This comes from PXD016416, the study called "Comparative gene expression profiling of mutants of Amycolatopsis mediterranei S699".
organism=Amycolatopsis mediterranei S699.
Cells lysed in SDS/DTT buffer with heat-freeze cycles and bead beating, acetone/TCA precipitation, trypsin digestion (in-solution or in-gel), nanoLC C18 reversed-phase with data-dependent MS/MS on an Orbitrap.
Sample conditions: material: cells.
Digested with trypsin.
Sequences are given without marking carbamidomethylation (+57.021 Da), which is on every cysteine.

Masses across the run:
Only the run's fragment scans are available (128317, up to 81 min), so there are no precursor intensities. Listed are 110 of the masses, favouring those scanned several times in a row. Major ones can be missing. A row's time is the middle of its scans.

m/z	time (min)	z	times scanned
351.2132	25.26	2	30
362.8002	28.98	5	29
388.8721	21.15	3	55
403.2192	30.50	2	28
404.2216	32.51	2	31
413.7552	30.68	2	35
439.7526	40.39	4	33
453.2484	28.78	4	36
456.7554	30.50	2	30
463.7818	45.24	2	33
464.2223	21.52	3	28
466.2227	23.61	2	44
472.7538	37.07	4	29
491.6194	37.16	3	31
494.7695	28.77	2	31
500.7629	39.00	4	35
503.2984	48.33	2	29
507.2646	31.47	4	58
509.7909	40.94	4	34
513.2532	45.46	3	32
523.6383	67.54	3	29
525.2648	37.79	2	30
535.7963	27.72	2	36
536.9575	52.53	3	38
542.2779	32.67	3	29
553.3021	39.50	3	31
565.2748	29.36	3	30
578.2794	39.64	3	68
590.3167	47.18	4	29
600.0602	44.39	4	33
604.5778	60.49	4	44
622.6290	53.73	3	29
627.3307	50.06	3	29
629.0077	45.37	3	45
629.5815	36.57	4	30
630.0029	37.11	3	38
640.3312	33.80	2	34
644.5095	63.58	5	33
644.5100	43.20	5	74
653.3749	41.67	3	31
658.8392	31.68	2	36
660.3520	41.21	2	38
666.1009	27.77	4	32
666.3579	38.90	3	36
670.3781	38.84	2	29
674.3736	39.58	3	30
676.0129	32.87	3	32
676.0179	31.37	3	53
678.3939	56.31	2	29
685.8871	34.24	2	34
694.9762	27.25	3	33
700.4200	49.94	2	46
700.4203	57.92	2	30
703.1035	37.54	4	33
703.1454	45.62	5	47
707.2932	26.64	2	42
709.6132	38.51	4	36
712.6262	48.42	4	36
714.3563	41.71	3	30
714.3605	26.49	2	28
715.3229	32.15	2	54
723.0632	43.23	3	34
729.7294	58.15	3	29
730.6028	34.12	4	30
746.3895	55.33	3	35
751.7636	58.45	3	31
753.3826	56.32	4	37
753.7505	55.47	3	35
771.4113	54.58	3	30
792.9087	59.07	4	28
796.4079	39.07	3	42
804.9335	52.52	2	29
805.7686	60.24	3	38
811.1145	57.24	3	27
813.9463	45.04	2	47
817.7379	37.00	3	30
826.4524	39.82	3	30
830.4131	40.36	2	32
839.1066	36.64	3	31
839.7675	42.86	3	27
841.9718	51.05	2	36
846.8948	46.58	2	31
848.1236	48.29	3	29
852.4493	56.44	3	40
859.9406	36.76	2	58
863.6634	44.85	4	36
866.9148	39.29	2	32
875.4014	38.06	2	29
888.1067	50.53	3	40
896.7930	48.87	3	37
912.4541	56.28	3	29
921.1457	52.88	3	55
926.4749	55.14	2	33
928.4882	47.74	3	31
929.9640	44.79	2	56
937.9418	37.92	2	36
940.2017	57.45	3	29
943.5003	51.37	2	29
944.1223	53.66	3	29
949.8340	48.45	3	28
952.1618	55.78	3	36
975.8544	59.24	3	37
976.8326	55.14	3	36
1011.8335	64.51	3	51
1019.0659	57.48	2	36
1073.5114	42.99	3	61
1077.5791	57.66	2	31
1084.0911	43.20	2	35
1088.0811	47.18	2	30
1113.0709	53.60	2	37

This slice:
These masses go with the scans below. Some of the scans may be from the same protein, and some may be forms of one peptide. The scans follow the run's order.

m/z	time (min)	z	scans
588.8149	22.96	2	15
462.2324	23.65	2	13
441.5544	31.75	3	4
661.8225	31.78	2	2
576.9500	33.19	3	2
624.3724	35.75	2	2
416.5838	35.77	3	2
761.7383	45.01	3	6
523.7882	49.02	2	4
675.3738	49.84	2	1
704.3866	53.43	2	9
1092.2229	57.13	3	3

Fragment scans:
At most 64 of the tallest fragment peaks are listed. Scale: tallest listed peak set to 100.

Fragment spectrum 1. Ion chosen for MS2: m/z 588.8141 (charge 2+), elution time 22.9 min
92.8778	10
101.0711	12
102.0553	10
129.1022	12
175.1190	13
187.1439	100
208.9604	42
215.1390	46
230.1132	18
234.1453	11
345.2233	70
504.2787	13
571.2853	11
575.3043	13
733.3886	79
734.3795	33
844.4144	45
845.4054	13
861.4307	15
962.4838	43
What it could be:
  TLTQGTASAQAK (prob. 0.90)
From: Peptidase (RAM_47415, A0A9R0P7U6)
Peak identities: {"imm(Q)": 101.0711, "y1-H2O": 129.1022, "a2": 187.1439, "b2": 215.1390, "int(TQ)": 230.1132, "y5": 504.2787, "y6": 575.3043, "y8": 733.3886, "y9-NH3": 844.4144, "y9": 861.4307, "y10": 962.4838}

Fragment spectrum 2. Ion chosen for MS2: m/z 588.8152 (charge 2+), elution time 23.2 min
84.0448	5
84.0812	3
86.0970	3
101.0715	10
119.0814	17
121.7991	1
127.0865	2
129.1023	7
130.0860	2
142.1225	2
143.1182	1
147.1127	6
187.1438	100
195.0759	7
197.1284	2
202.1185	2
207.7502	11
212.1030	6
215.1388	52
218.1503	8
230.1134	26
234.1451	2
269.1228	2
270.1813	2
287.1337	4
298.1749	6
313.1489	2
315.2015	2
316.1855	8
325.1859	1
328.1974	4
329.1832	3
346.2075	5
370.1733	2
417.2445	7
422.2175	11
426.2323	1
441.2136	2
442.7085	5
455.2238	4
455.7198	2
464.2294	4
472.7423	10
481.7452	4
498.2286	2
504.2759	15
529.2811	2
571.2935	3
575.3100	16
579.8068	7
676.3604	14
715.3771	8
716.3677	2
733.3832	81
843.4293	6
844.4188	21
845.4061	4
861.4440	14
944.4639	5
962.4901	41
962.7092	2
The same precursor as scan 1 and at about the same time. Recurring here: that scan's b2, y5, y6, y8, y9 and y10.
What it could be:
  TLTQGTASAQAK (prob. 0.99)
From: Peptidase (RAM_47415, A0A9R0P7U6)
Peak identities: {"imm(Q-NH3)": 84.0448, "imm(K-NH3)": 84.0812, "imm(L/I)": 86.0970, "imm(Q)": 101.0715, "y1-H2O": 129.1023, "y1-NH3": 130.0860, "y1": 147.1127, "a2": 187.1438, "b2-H2O": 197.1284, "int(TQ-CO)": 202.1185, "int(TQ-H2O)": 212.1030, "b2": 215.1388, "y2": 218.1503, "int(TQ)": 230.1134, "int(TQG-H2O)": 269.1228, "int(TQG)": 287.1337, "b3-H2O": 298.1749, "b3": 316.1855, "y3-H2O": 328.1974, "y3-NH3": 329.1832, "y3": 346.2075, "y4": 417.2445, "y9-H2O^2": 422.2175, "b4-H2O": 426.2323, "y10-H2O^2": 472.7423, "y10^2": 481.7452, "y5": 504.2759, "y11-H2O^2": 529.2811, "y6": 575.3100, "precursor-H2O^2": 579.8068, "y7": 676.3604, "y8-H2O": 715.3771, "y8": 733.3832, "y9-H2O": 843.4293, "y9-NH3": 844.4188, "y9": 861.4440, "y10": 962.4901}

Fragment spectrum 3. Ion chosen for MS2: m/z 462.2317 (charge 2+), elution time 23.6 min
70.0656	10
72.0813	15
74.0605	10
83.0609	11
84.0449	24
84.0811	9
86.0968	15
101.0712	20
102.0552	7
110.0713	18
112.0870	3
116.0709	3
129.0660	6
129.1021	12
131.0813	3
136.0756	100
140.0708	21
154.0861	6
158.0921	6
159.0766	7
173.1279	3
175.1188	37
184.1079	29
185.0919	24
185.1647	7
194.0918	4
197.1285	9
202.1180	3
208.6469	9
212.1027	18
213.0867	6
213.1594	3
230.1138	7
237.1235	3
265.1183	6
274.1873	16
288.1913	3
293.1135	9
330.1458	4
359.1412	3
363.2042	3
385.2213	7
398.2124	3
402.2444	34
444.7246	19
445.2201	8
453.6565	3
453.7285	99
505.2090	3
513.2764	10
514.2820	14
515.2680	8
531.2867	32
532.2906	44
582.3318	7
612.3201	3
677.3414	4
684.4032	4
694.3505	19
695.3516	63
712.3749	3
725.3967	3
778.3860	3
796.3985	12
What it could be:
  QTYEQVR (prob. 0.99)
From: Peptidase (RAM_47415, A0A9R0P7U6)
Peak identities: {"imm(V)": 72.0813, "imm(T)": 74.0605, "imm(E-H2O)": 84.0449, "a1": 101.0712, "imm(E)": 102.0552, "imm(R-NH3)": 112.0870, "imm(Y)": 136.0756, "y1-NH3": 158.0921, "y1": 175.1188, "a2": 202.1180, "b2-H2O": 212.1027, "b2-NH3": 213.0867, "b2": 230.1138, "y2": 274.1873, "y3-NH3": 385.2213, "y3": 402.2444, "y4-H2O": 513.2764, "y4": 531.2867, "y5": 694.3505}

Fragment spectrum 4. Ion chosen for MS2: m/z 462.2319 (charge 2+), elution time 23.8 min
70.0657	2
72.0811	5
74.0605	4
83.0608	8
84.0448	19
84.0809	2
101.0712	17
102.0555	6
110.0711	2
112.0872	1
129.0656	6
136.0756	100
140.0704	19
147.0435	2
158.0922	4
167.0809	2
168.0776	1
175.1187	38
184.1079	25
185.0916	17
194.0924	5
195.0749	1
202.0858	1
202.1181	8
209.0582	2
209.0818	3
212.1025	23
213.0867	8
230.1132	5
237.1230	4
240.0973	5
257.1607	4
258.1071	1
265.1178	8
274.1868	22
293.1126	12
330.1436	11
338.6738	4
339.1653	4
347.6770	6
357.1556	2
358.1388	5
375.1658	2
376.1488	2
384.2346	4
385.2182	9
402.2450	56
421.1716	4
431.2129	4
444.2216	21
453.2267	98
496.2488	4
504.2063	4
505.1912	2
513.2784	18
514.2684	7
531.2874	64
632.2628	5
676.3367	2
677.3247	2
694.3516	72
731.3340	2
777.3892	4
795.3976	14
The same precursor as scan 3 and at about the same time. The peaks in common include that scan's b2, y1, y2, y3, y4 and y5.
What it could be:
  QTYEQVR (prob. 0.99)
From: Peptidase (RAM_47415, A0A9R0P7U6)
Peak identities: {"imm(V)": 72.0811, "imm(T)": 74.0605, "imm(E-H2O)": 84.0448, "a1": 101.0712, "imm(E)": 102.0555, "imm(R-NH3)": 112.0872, "imm(Y)": 136.0756, "y1-NH3": 158.0922, "y1": 175.1187, "a2": 202.1181, "b2-H2O": 212.1025, "b2-NH3": 213.0867, "b2": 230.1132, "int(TY-CO)": 237.1230, "int(EQ-H2O)": 240.0973, "y2-NH3": 257.1607, "int(EQ)": 258.1071, "int(TY)": 265.1178, "y2": 274.1868, "int(YE)": 293.1126, "y5-H2O^2": 338.6738, "y5-NH3^2": 339.1653, "y5^2": 347.6770, "b3-H2O": 375.1658, "b3-NH3": 376.1488, "y3-H2O": 384.2346, "y3-NH3": 385.2182, "y3": 402.2450, "int(YEQ)": 421.1716, "precursor-H2O^2": 453.2267, "b4-H2O": 504.2063, "b4-NH3": 505.1912, "y4-H2O": 513.2784, "y4": 531.2874, "b5-H2O": 632.2628, "y5-H2O": 676.3367, "y5-NH3": 677.3247, "y5": 694.3516, "b6-H2O": 731.3340, "y6-H2O": 777.3892, "y6": 795.3976}

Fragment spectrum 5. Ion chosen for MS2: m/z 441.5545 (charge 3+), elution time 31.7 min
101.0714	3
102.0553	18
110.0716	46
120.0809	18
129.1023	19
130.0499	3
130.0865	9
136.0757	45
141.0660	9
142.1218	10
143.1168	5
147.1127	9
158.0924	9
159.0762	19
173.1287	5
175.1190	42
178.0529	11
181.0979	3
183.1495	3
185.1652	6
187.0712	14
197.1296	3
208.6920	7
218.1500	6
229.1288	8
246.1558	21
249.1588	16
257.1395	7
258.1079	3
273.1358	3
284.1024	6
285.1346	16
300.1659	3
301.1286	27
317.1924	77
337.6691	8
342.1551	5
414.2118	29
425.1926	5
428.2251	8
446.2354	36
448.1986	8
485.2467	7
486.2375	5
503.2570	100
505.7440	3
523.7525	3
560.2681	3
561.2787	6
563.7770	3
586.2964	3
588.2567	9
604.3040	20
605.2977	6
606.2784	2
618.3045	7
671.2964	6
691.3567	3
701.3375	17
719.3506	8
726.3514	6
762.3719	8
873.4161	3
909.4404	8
What it could be:
  LYHFGTTGEAAR (prob. 0.99)
From: Peptidase (RAM_47415, A0A9R0P7U6)
Peak identities: {"imm(E)": 102.0553, "imm(H)": 110.0716, "imm(F)": 120.0809, "imm(Y)": 136.0757, "int(GT-H2O)": 141.0660, "y1-NH3": 158.0924, "int(GT)": 159.0762, "y1": 175.1190, "int(GE)": 187.0712, "y2-NH3": 229.1288, "y2": 246.1558, "a2": 249.1588, "int(HF-CO)": 257.1395, "int(GEA)": 258.1079, "int(YH-CO)": 273.1358, "int(HF)": 285.1346, "y3-NH3": 300.1659, "int(YH)": 301.1286, "y3": 317.1924, "int(HFG)": 342.1551, "b3": 414.2118, "y4-H2O": 428.2251, "y4": 446.2354, "int(YHF)": 448.1986, "y5-H2O": 485.2467, "y5": 503.2570, "y10^2": 523.7525, "b4": 561.2787, "y6-H2O": 586.2964, "y6": 604.3040, "b5": 618.3045, "a6": 691.3567, "b6-H2O": 701.3375, "b6": 719.3506, "y8": 762.3719, "y9": 909.4404}

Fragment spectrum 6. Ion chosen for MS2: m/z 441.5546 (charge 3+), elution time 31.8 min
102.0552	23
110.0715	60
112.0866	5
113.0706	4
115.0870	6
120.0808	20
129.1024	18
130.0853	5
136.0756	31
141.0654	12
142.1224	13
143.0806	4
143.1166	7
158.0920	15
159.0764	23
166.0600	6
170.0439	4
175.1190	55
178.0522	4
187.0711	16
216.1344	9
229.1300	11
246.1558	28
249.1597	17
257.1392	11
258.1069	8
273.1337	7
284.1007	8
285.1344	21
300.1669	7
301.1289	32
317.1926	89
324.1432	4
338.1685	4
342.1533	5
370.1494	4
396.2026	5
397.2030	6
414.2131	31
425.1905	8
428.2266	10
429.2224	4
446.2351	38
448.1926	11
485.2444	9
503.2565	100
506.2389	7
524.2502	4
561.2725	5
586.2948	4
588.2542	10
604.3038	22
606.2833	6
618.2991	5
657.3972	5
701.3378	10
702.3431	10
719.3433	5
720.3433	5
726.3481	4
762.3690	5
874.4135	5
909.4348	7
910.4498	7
The same precursor as scan 5 and at about the same time. Shared peaks include that scan's y1, y2, y3, y4, y5, y6, y8 and y9.
What it could be:
  LYHFGTTGEAAR (prob. 0.99)
From: Peptidase (RAM_47415, A0A9R0P7U6)
Peak identities: {"imm(E)": 102.0552, "imm(H)": 110.0715, "imm(R-NH3)": 112.0866, "int(AA-CO)": 115.0870, "imm(F)": 120.0808, "imm(Y)": 136.0756, "int(GT-H2O)": 141.0654, "int(AA)": 143.0806, "y1-NH3": 158.0920, "int(GT)": 159.0764, "y1": 175.1190, "int(GE)": 187.0711, "y2-NH3": 229.1300, "y2": 246.1558, "a2": 249.1597, "int(HF-CO)": 257.1392, "int(GEA)": 258.1069, "int(YH-CO)": 273.1337, "int(HF)": 285.1344, "y3-NH3": 300.1669, "int(YH)": 301.1289, "y3": 317.1926, "int(HFG)": 342.1533, "b3-H2O": 396.2026, "b3": 414.2131, "y4-H2O": 428.2266, "y4": 446.2351, "y5-H2O": 485.2444, "y5": 503.2565, "y6-H2O": 586.2948, "y6": 604.3038, "b5": 618.2991, "b6-H2O": 701.3378, "b6": 719.3433, "y8": 762.3690, "y9": 909.4348}

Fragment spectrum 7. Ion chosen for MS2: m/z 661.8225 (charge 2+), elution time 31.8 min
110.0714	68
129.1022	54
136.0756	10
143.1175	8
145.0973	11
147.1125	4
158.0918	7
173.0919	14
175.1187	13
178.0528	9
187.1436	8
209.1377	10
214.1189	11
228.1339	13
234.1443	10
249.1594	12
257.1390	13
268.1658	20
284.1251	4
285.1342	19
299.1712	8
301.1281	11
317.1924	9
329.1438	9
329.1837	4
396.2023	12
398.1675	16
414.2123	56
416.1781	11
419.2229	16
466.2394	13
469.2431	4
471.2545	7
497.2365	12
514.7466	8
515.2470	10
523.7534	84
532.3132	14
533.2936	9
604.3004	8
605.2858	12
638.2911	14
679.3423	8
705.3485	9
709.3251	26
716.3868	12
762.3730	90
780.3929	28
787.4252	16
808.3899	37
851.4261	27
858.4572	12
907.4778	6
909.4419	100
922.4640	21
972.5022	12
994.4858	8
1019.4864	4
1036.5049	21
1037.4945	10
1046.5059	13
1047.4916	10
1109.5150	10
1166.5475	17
The same neutral mass as scan 5, in a different charge state and at about the same time. Recurring here: scan 5's b3, y1, y3, y6, y8, y9 and y10^2.
What it could be:
  LYHFGTTGEAAR (prob. 0.90)
From: Peptidase (RAM_47415, A0A9R0P7U6)
Peak identities: {"imm(H)": 110.0714, "imm(Y)": 136.0756, "y1-NH3": 158.0918, "y1": 175.1187, "a2": 249.1594, "int(HF-CO)": 257.1390, "int(HF)": 285.1342, "int(YH)": 301.1281, "y3": 317.1924, "int(GEAA)": 329.1438, "b3-H2O": 396.2023, "b3": 414.2123, "y10-H2O^2": 514.7466, "y10^2": 523.7534, "y6": 604.3004, "y11^2": 605.2858, "y7": 705.3485, "y8": 762.3730, "y9": 909.4419, "y10": 1046.5059}
Probably mixed in: ATLNAATM[Oxidation]LGQSK/2 at m/z 661.34, with y1 147.1125, b2 173.0919, y2 234.1443, y4 419.2229, b5 471.2545, y6 679.3423, y7 780.3929, y8 851.4261, y9 922.4640, y10 1036.5049

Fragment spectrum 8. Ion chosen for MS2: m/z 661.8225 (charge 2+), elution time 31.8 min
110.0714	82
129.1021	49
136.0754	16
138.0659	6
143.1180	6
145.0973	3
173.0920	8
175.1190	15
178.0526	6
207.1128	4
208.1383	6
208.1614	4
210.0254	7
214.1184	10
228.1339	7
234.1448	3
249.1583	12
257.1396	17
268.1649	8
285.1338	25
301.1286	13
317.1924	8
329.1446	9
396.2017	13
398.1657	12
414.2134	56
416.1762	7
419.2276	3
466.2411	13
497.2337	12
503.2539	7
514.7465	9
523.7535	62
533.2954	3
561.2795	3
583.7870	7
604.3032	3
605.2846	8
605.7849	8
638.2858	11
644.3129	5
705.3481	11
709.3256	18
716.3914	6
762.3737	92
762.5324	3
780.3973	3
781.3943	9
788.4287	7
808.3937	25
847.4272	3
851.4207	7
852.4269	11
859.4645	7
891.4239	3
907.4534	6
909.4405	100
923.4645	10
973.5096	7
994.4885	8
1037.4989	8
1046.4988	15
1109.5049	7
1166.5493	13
Same precursor as scan 7 and at about the same time. Recurring here: scan 7's y3, y6, y7, y8, y9, y10, y10^2 and y11^2.
What it could be:
  LYHFGTTGEAAR (prob. 0.90)
From: Peptidase (RAM_47415, A0A9R0P7U6)
Peak identities: {"imm(H)": 110.0714, "imm(Y)": 136.0754, "y1": 175.1190, "a2": 249.1583, "int(HF-CO)": 257.1396, "int(HF)": 285.1338, "int(YH)": 301.1286, "y3": 317.1924, "int(GEAA)": 329.1446, "b3-H2O": 396.2017, "b3": 414.2134, "y5": 503.2539, "y10-H2O^2": 514.7465, "y10^2": 523.7535, "b4": 561.2795, "y6": 604.3032, "y11^2": 605.2846, "y11^2 iso1": 605.7849, "y7": 705.3481, "y8": 762.3737, "y9-H2O": 891.4239, "y9": 909.4405, "y10": 1046.4988}

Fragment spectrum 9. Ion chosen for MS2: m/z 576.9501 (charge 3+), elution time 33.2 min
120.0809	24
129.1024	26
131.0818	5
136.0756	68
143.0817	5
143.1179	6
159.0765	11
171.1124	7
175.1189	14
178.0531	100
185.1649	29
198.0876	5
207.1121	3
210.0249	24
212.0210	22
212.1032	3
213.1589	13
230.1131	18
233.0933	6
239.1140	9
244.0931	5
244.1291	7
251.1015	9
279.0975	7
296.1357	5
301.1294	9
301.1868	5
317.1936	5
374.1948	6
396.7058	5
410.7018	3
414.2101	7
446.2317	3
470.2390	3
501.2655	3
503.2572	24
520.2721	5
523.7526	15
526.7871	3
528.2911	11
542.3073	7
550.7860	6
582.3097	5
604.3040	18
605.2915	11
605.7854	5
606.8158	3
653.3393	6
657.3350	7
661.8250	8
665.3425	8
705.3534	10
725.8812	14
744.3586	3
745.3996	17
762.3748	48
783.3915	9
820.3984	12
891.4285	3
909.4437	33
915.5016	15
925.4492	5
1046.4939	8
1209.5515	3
Relative to scan 6, this peptide measures about 406.19 Da heavier. Shared peaks include that scan's y1, y3, y4, y5, y6, y8 and y9. Moved by the same mass: that scan's b3 to 820.3984 (b6 here).
What it could be:
  YDKLYHFGTTGEAAR (prob. 0.99)
From: Peptidase (RAM_47415, A0A9R0P7U6)
Peak identities: {"imm(F)": 120.0809, "int(GT-CO)": 131.0818, "imm(Y)": 136.0756, "int(AA)": 143.0817, "int(GT)": 159.0765, "y1": 175.1189, "int(DK)": 244.1291, "a2": 251.1015, "b2": 279.0975, "int(YH)": 301.1294, "y3": 317.1936, "b6^2": 410.7018, "int(LYH)": 414.2101, "y4": 446.2317, "y5": 503.2572, "b4": 520.2721, "y10^2": 523.7526, "int(KLYH)": 542.3073, "y6": 604.3040, "y11^2": 605.2915, "y12^2": 661.8250, "y7": 705.3534, "y13^2": 725.8812, "y8-H2O": 744.3586, "y8": 762.3748, "y14^2": 783.3915, "b6": 820.3984, "y9-H2O": 891.4285, "y9": 909.4437, "y10": 1046.4939, "y11": 1209.5515}

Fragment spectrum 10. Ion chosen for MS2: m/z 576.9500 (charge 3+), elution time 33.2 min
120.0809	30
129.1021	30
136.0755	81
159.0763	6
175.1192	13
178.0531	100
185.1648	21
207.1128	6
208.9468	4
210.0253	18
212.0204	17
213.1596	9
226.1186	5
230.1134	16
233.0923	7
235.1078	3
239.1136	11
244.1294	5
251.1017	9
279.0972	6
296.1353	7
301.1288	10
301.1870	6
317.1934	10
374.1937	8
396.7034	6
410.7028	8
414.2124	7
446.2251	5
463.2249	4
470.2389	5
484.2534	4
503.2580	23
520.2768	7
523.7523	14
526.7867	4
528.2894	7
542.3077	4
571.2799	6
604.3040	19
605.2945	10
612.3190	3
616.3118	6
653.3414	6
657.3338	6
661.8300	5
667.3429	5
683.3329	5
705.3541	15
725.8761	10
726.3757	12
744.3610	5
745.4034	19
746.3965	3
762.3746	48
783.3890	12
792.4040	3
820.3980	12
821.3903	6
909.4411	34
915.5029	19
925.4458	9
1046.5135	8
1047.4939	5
The same precursor as scan 9 and at about the same time. The peaks in common include that scan's y6, y7, y8, y9, y10^2, y12^2, y13^2 and y14^2.
What it could be:
  YDKLYHFGTTGEAAR (prob. 0.99)
From: Peptidase (RAM_47415, A0A9R0P7U6)
Peak identities: {"imm(F)": 120.0809, "imm(Y)": 136.0755, "int(GT)": 159.0763, "y1": 175.1192, "int(DK)": 244.1294, "a2": 251.1017, "b2": 279.0972, "int(YH)": 301.1288, "y3": 317.1934, "b6^2": 410.7028, "int(LYH)": 414.2124, "y9-H2O^2": 446.2251, "y13^3": 484.2534, "y5": 503.2580, "b4": 520.2768, "y10^2": 523.7523, "int(KLYH)": 542.3077, "precursor-NH3^3": 571.2799, "y6": 604.3040, "y12^2": 661.8300, "b5": 683.3329, "y7": 705.3541, "y13^2": 725.8761, "y13^2 iso1": 726.3757, "y8-H2O": 744.3610, "y8": 762.3746, "y14^2": 783.3890, "a6": 792.4040, "b6": 820.3980, "y9": 909.4411}

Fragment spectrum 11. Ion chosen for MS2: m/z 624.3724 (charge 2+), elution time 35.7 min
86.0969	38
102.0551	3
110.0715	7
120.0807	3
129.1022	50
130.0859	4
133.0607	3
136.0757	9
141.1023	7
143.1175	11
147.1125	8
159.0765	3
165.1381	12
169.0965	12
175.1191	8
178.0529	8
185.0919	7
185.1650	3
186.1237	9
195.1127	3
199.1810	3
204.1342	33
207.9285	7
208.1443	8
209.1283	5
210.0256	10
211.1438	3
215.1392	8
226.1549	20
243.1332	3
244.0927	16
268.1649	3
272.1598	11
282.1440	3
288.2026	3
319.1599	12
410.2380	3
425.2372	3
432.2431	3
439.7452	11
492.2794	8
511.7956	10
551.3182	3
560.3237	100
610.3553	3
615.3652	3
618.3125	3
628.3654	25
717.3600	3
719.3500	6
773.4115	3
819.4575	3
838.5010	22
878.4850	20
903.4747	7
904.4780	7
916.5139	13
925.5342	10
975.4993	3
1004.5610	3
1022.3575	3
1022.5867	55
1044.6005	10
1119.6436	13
What it could be:
  KPPSPLPVLDGK (prob. 0.99)
From: Peptidase (RAM_47415, A0A9R0P7U6)
Peak identities: {"imm(L/I)": 86.0969, "y1-H2O": 129.1022, "y1-NH3": 130.0859, "y1": 147.1125, "int(PS)": 185.0919, "y2-H2O": 186.1237, "int(PP)": 195.1127, "y2": 204.1342, "b2-H2O": 208.1443, "b2-NH3": 209.1283, "int(PL)": 211.1438, "b2": 226.1549, "int(PPS)": 282.1440, "y3": 319.1599, "b4": 410.2380, "int(PVLD)": 425.2372, "y4": 432.2431, "int(PPSPL)": 492.2794, "y10^2": 511.7956, "b11^2": 551.3182, "y11^2": 560.3237, "y6-H2O": 610.3553, "precursor-H2O^2": 615.3652, "y6": 628.3654, "y8": 838.5010, "y9": 925.5342, "y10": 1022.5867, "b10": 1044.6005, "y11": 1119.6436}

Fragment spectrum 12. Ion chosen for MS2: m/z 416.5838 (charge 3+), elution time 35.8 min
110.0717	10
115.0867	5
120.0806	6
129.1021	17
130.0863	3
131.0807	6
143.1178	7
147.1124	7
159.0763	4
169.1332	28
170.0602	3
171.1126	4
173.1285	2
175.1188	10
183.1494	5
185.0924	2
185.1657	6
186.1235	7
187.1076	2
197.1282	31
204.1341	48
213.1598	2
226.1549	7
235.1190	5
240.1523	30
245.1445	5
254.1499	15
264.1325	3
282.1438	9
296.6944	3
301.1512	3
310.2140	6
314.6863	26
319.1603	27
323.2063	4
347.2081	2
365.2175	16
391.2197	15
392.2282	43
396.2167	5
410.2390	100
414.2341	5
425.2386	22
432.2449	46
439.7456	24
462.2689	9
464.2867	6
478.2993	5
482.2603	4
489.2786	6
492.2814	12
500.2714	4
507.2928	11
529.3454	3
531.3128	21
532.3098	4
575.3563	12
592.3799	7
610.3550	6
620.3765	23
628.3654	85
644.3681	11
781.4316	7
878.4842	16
Same neutral mass as scan 11, in a different charge state and at about the same time. The peaks in common include scan 11's b2, b4, y1, y2, y3, y4 and y6.
What it could be:
  KPPSPLPVLDGK (prob. 0.99)
From: Peptidase (RAM_47415, A0A9R0P7U6)
Peak identities: {"y1-H2O": 129.1021, "y1-NH3": 130.0863, "y1": 147.1124, "int(PV-CO)": 169.1332, "int(PS)": 185.0924, "int(VL-CO)": 185.1657, "y2-H2O": 186.1235, "y2-NH3": 187.1076, "int(PV)": 197.1282, "y2": 204.1341, "int(VL)": 213.1598, "b2": 226.1549, "b5-H2O^2": 245.1445, "b5^2": 254.1499, "int(PPS-H2O)": 264.1325, "int(PPS)": 282.1438, "y3-H2O": 301.1512, "int(LPV)": 310.2140, "y6^2": 314.6863, "y3": 319.1603, "b3": 323.2063, "b4-H2O": 392.2282, "b4": 410.2390, "y4-H2O": 414.2341, "int(PVLD)": 425.2386, "y4": 432.2449, "int(PVLDG)": 482.2603, "b5-H2O": 489.2786, "int(PPSPL)": 492.2814, "b5": 507.2928, "y5": 531.3128, "a6": 592.3799, "y6-H2O": 610.3550, "b6": 620.3765, "y6": 628.3654}
Probably mixed in: TGIVPHDQLLR/3 at m/z 416.91, with b2 159.0763, y1 175.1188, y4 529.3454, y5 644.3681, y6 781.4316, y7 878.4842

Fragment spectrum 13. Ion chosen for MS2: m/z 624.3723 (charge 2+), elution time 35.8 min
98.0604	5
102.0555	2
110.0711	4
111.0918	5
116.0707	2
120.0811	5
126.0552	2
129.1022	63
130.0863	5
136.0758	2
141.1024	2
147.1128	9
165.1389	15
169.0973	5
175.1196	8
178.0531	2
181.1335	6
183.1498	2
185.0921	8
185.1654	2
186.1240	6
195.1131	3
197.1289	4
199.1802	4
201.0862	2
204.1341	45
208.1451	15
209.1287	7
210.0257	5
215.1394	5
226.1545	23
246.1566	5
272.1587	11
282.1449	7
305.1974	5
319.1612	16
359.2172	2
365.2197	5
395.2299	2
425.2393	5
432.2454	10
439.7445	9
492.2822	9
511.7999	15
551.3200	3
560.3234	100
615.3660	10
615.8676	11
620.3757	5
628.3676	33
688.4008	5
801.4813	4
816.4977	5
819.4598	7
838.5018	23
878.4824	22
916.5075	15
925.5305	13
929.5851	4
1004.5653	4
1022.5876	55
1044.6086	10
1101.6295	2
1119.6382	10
The same precursor as scan 11 and at about the same time. Shared peaks include that scan's y4, y6, y8, y9, y10, y10^2, y11 and y11^2.
What it could be:
  KPPSPLPVLDGK (prob. 0.99)
From: Peptidase (RAM_47415, A0A9R0P7U6)
Peak identities: {"y1-H2O": 129.1022, "y1-NH3": 130.0863, "y1": 147.1128, "int(PS)": 185.0921, "y2-H2O": 186.1240, "int(PP)": 195.1131, "int(PV)": 197.1289, "y2": 204.1341, "b2-H2O": 208.1451, "b2-NH3": 209.1287, "b2": 226.1545, "int(PPS)": 282.1449, "b3-H2O": 305.1974, "y3": 319.1612, "b7^2": 359.2172, "int(PSPL)": 395.2299, "int(PVLD)": 425.2393, "y4": 432.2454, "int(PPSPL)": 492.2822, "y10^2": 511.7999, "b11^2": 551.3200, "y11^2": 560.3234, "precursor-H2O^2": 615.3660, "precursor-H2O^2 iso1": 615.8676, "b6": 620.3757, "y6": 628.3676, "b8": 816.4977, "y8": 838.5018, "y9": 925.5305, "b9": 929.5851, "y10": 1022.5876, "b10": 1044.6086, "b11": 1101.6295, "y11": 1119.6382}

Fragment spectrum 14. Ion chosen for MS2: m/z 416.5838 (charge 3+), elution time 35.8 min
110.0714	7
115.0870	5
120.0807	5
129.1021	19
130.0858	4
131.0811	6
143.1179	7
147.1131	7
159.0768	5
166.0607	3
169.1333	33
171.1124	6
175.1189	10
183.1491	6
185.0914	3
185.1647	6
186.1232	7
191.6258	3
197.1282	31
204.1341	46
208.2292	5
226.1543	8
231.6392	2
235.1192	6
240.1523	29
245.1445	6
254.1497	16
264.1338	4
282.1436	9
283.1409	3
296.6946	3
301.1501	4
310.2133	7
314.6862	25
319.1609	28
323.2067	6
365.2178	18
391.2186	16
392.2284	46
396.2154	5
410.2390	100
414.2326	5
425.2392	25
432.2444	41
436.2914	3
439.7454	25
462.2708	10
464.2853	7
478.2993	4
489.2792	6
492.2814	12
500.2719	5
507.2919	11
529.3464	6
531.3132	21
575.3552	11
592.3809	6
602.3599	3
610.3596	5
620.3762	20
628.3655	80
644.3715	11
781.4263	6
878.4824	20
The same precursor as scan 12 and at about the same time. Shared peaks include that scan's b6, y1, y2, y3, y4, y5, y6 and y6^2.
What it could be:
  KPPSPLPVLDGK (prob. 0.99)
From: Peptidase (RAM_47415, A0A9R0P7U6)
Peak identities: {"y1-H2O": 129.1021, "y1-NH3": 130.0858, "y1": 147.1131, "int(PV-CO)": 169.1333, "int(PS)": 185.0914, "y2-H2O": 186.1232, "int(PV)": 197.1282, "y2": 204.1341, "b2": 226.1543, "b5-H2O^2": 245.1445, "b5^2": 254.1497, "int(PPS-H2O)": 264.1338, "int(PPS)": 282.1436, "y3-H2O": 301.1501, "int(LPV)": 310.2133, "y6^2": 314.6862, "y3": 319.1609, "b3": 323.2067, "b4-H2O": 392.2284, "b4": 410.2390, "y4-H2O": 414.2326, "int(PVLD)": 425.2392, "y4": 432.2444, "b5-H2O": 489.2792, "int(PPSPL)": 492.2814, "b5": 507.2919, "y5": 531.3132, "a6": 592.3809, "b6-H2O": 602.3599, "y6-H2O": 610.3596, "b6": 620.3762, "y6": 628.3655}
Probably mixed in: TGIVPHDQLLR/3 at m/z 416.91, with b2 159.0768, y1 175.1189, y4 529.3464, y5 644.3715, y6 781.4263, y7 878.4824

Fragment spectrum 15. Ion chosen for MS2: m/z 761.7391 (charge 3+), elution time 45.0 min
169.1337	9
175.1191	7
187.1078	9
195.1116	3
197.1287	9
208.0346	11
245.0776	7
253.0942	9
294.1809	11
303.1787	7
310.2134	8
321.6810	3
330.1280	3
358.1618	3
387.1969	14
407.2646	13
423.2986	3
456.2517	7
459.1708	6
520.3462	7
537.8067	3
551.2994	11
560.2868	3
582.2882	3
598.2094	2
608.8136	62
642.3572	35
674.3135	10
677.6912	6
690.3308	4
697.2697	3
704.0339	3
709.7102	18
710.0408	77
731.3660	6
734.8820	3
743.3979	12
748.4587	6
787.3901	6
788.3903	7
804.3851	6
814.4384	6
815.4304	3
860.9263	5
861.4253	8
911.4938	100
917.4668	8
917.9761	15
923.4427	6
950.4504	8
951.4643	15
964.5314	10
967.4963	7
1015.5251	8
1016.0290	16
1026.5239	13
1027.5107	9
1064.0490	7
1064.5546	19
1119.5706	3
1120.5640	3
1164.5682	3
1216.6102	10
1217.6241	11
What it could be:
  GVPPVLIVESEHDPATPIEGAR (prob. 0.99)
From: Peptidase (RAM_47415, A0A9R0P7U6)
Peak identities: {"y1": 175.1191, "int(VPP)": 294.1809, "y3": 303.1787, "int(PVL)": 310.2134, "y6^2": 321.6810, "int(PPVL)": 407.2646, "int(PVLI)": 423.2986, "y9^2": 456.2517, "int(PPVLI)": 520.3462, "y11^2": 582.2882, "y6": 642.3572, "y13^2": 690.3308, "y20^3": 709.7102, "y7": 743.3979, "y15^2": 804.3851, "y8": 814.4384, "y16^2": 860.9263, "y16^2 iso1": 861.4253, "y9": 911.4938, "y17^2": 917.4668, "y17^2 iso1": 917.9761, "y19^2": 1015.5251, "y19^2 iso1": 1016.0290, "y10": 1026.5239, "y20^2": 1064.0490}
Probably mixed in: DVDELYLATDPDR/2 at m/z 761.35, with b3 330.1280, y3 387.1969, b4 459.1708, y6 674.3135, y7 787.3901, y8 950.4504

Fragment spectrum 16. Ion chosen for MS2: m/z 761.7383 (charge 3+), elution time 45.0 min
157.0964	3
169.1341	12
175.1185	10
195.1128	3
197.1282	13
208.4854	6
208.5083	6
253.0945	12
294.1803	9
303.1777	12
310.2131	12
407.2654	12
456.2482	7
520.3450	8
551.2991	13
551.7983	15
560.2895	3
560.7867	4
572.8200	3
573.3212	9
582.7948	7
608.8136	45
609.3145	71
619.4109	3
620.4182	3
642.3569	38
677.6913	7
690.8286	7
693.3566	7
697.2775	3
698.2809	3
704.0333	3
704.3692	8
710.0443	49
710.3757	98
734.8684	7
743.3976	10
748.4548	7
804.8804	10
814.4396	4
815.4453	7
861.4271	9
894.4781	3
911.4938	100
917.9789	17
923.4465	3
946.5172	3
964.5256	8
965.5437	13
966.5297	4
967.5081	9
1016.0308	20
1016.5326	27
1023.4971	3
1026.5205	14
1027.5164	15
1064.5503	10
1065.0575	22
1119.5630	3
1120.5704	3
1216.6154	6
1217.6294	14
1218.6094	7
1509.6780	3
The same precursor as scan 15 and at about the same time. Recurring here: scan 15's y1, y3, y6, y7, y8, y9, y9^2 and y10.
What it could be:
  GVPPVLIVESEHDPATPIEGAR (prob. 0.90)
From: Peptidase (RAM_47415, A0A9R0P7U6)
Peak identities: {"b2": 157.0964, "y1": 175.1185, "int(VPP)": 294.1803, "y3": 303.1777, "int(PVL)": 310.2131, "int(PPVL)": 407.2654, "y9^2": 456.2482, "int(PPVLI)": 520.3450, "y6": 642.3569, "y7": 743.3976, "y8": 814.4396, "y9-NH3": 894.4781, "y9": 911.4938, "y10": 1026.5205, "y10 iso1": 1027.5164}

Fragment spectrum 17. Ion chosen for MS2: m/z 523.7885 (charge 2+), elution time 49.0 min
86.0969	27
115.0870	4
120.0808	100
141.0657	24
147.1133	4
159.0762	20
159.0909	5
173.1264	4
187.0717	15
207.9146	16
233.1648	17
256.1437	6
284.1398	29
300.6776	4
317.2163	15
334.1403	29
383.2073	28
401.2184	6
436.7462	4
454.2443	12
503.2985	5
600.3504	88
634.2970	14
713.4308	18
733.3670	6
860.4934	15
What it could be:
  ADFLPWVAK (prob. 0.99)
From: Peptidase (RAM_47415, A0A9R0P7U6)
Peak identities: {"imm(L/I)": 86.0969, "imm(F)": 120.0808, "y1": 147.1133, "a2": 159.0762, "imm(W)": 159.0909, "b2": 187.0717, "int(PW-CO)": 256.1437, "int(PW)": 284.1398, "y5^2": 300.6776, "y3": 317.2163, "b3": 334.1403, "int(PWV)": 383.2073, "int(PWVA)": 454.2443, "y4": 503.2985, "y5": 600.3504, "y6": 713.4308, "y7": 860.4934}

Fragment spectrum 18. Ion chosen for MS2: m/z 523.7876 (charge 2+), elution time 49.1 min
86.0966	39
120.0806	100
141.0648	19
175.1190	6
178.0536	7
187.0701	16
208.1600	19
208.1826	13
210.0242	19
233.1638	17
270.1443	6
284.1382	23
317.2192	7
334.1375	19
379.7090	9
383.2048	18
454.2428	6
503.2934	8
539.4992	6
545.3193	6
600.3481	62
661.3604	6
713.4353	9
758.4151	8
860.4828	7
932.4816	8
The same precursor as scan 17 and at about the same time. Recurring here: that scan's b2, b3, y3, y4, y5 and y6.
What it could be:
  ADFLPWVAK (prob. 0.99)
From: Peptidase (RAM_47415, A0A9R0P7U6)
Peak identities: {"imm(L/I)": 86.0966, "imm(F)": 120.0806, "b2": 187.0701, "int(PW)": 284.1382, "y3": 317.2192, "b3": 334.1375, "int(PWV)": 383.2048, "int(PWVA)": 454.2428, "y4": 503.2934, "y5": 600.3481, "y6": 713.4353}

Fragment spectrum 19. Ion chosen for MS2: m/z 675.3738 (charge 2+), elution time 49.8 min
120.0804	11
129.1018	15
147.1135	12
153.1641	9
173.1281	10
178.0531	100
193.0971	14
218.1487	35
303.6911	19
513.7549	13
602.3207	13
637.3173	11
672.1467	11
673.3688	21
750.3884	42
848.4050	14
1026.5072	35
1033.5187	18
What it could be:
  FRADFLPWVAK (prob. 0.99)
From: Peptidase (RAM_47415, A0A9R0P7U6)
Peak identities: {"imm(F)": 120.0804, "y1-H2O": 129.1018, "y1": 147.1135, "y2": 218.1487, "b10^2": 602.3207, "b5": 637.3173, "b6": 750.3884, "b8": 1033.5187}

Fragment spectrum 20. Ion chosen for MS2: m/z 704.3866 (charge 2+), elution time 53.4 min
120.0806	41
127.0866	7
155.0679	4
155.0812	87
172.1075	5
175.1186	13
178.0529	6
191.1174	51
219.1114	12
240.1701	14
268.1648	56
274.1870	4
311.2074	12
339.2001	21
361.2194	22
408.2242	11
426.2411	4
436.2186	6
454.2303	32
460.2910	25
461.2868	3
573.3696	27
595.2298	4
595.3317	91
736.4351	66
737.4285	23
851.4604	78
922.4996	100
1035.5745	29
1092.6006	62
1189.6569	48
What it could be:
  AFPGLADYLVSVR (prob. 0.99)
From: Peptidase (RAM_47415, A0A9R0P7U6)
Peak identities: {"imm(F)": 120.0806, "int(PG-CO)": 127.0866, "int(PG)": 155.0812, "y1": 175.1186, "a2": 191.1174, "b2": 219.1114, "int(PGL)": 268.1648, "y2": 274.1870, "int(PGLA)": 339.2001, "y3": 361.2194, "int(PGLAD)": 454.2303, "y4": 460.2910, "y5": 573.3696, "y11^2": 595.3317, "y6": 736.4351, "y7": 851.4604, "y8": 922.4996, "y9": 1035.5745, "y10": 1092.6006, "y11": 1189.6569}

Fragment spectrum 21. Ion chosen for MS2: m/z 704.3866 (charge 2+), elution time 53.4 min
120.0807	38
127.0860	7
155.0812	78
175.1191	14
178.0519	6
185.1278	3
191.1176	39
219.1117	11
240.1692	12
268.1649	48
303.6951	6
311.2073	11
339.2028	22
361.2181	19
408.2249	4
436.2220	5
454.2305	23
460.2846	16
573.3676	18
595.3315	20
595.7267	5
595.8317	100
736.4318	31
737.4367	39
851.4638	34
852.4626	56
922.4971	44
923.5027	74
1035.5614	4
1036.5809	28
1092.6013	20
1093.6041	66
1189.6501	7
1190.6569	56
Same precursor as scan 20 and at about the same time. The peaks in common include that scan's y4, y5, y6, y7, y8, y10, y11 and y11^2.
What it could be:
  AFPGLADYLVSVR (prob. 0.99)
From: Peptidase (RAM_47415, A0A9R0P7U6)
Peak identities: {"imm(F)": 120.0807, "y1": 175.1191, "a2": 191.1176, "b2": 219.1117, "int(PGL)": 268.1649, "int(PGLA)": 339.2028, "y3": 361.2181, "int(PGLAD)": 454.2305, "y4": 460.2846, "y5": 573.3676, "y11^2": 595.3315, "y6": 736.4318, "y7": 851.4638, "y8": 922.4971, "y10": 1092.6013, "y11": 1189.6501}

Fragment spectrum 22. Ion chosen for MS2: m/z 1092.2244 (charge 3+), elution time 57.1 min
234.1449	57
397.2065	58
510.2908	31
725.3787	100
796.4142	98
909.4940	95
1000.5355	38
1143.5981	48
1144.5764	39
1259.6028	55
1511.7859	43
What it could be:
  YALTQGAVTLPDGSTVSANGLDSFIASQIYSK (prob. 0.60)
  something unlisted (prob. 0.40)
From: Peptidase (RAM_47415, A0A9R0P7U6), if the peptide is right
Peak identities: {"y2": 234.1449, "y3": 397.2065, "y4": 510.2908, "y6": 725.3787, "y7": 796.4142, "y8": 909.4940, "b10-H2O": 1000.5355, "y10": 1143.5981}

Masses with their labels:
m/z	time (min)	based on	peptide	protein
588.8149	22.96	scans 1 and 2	TLTQGTASAQAK	Peptidase (A0A9R0P7U6)
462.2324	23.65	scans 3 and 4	QTYEQVR	Peptidase (A0A9R0P7U6)
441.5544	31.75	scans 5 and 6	LYHFGTTGEAAR	Peptidase (A0A9R0P7U6)
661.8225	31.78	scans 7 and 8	LYHFGTTGEAAR	Peptidase (A0A9R0P7U6)
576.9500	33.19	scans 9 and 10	YDKLYHFGTTGEAAR	Peptidase (A0A9R0P7U6)
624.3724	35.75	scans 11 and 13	KPPSPLPVLDGK	Peptidase (A0A9R0P7U6)
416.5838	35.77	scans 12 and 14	KPPSPLPVLDGK	Peptidase (A0A9R0P7U6)
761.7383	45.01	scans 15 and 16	GVPPVLIVESEHDPATPIEGAR	Peptidase (A0A9R0P7U6)
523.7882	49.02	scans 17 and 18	ADFLPWVAK	Peptidase (A0A9R0P7U6)
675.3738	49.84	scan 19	FRADFLPWVAK	Peptidase (A0A9R0P7U6)
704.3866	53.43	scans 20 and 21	AFPGLADYLVSVR	Peptidase (A0A9R0P7U6)
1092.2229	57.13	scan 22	YALTQGAVTLPDGSTVSANGLDSFIASQIYSK (uncertain)	Peptidase (A0A9R0P7U6), if the peptide is right

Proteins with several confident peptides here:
- Scans 1, 2, 3, 4, 5, 6, 7, 8, 9, 10, 11, 12, 13, 14, 15, 16, 17, 18, 19, 20 and 21: 9 peptides of Peptidase (RAM_47415, A0A9R0P7U6). These scans cover residues 275-307, 341-365 and 446-479 of its 539 residues. Scan 22 may belong here too.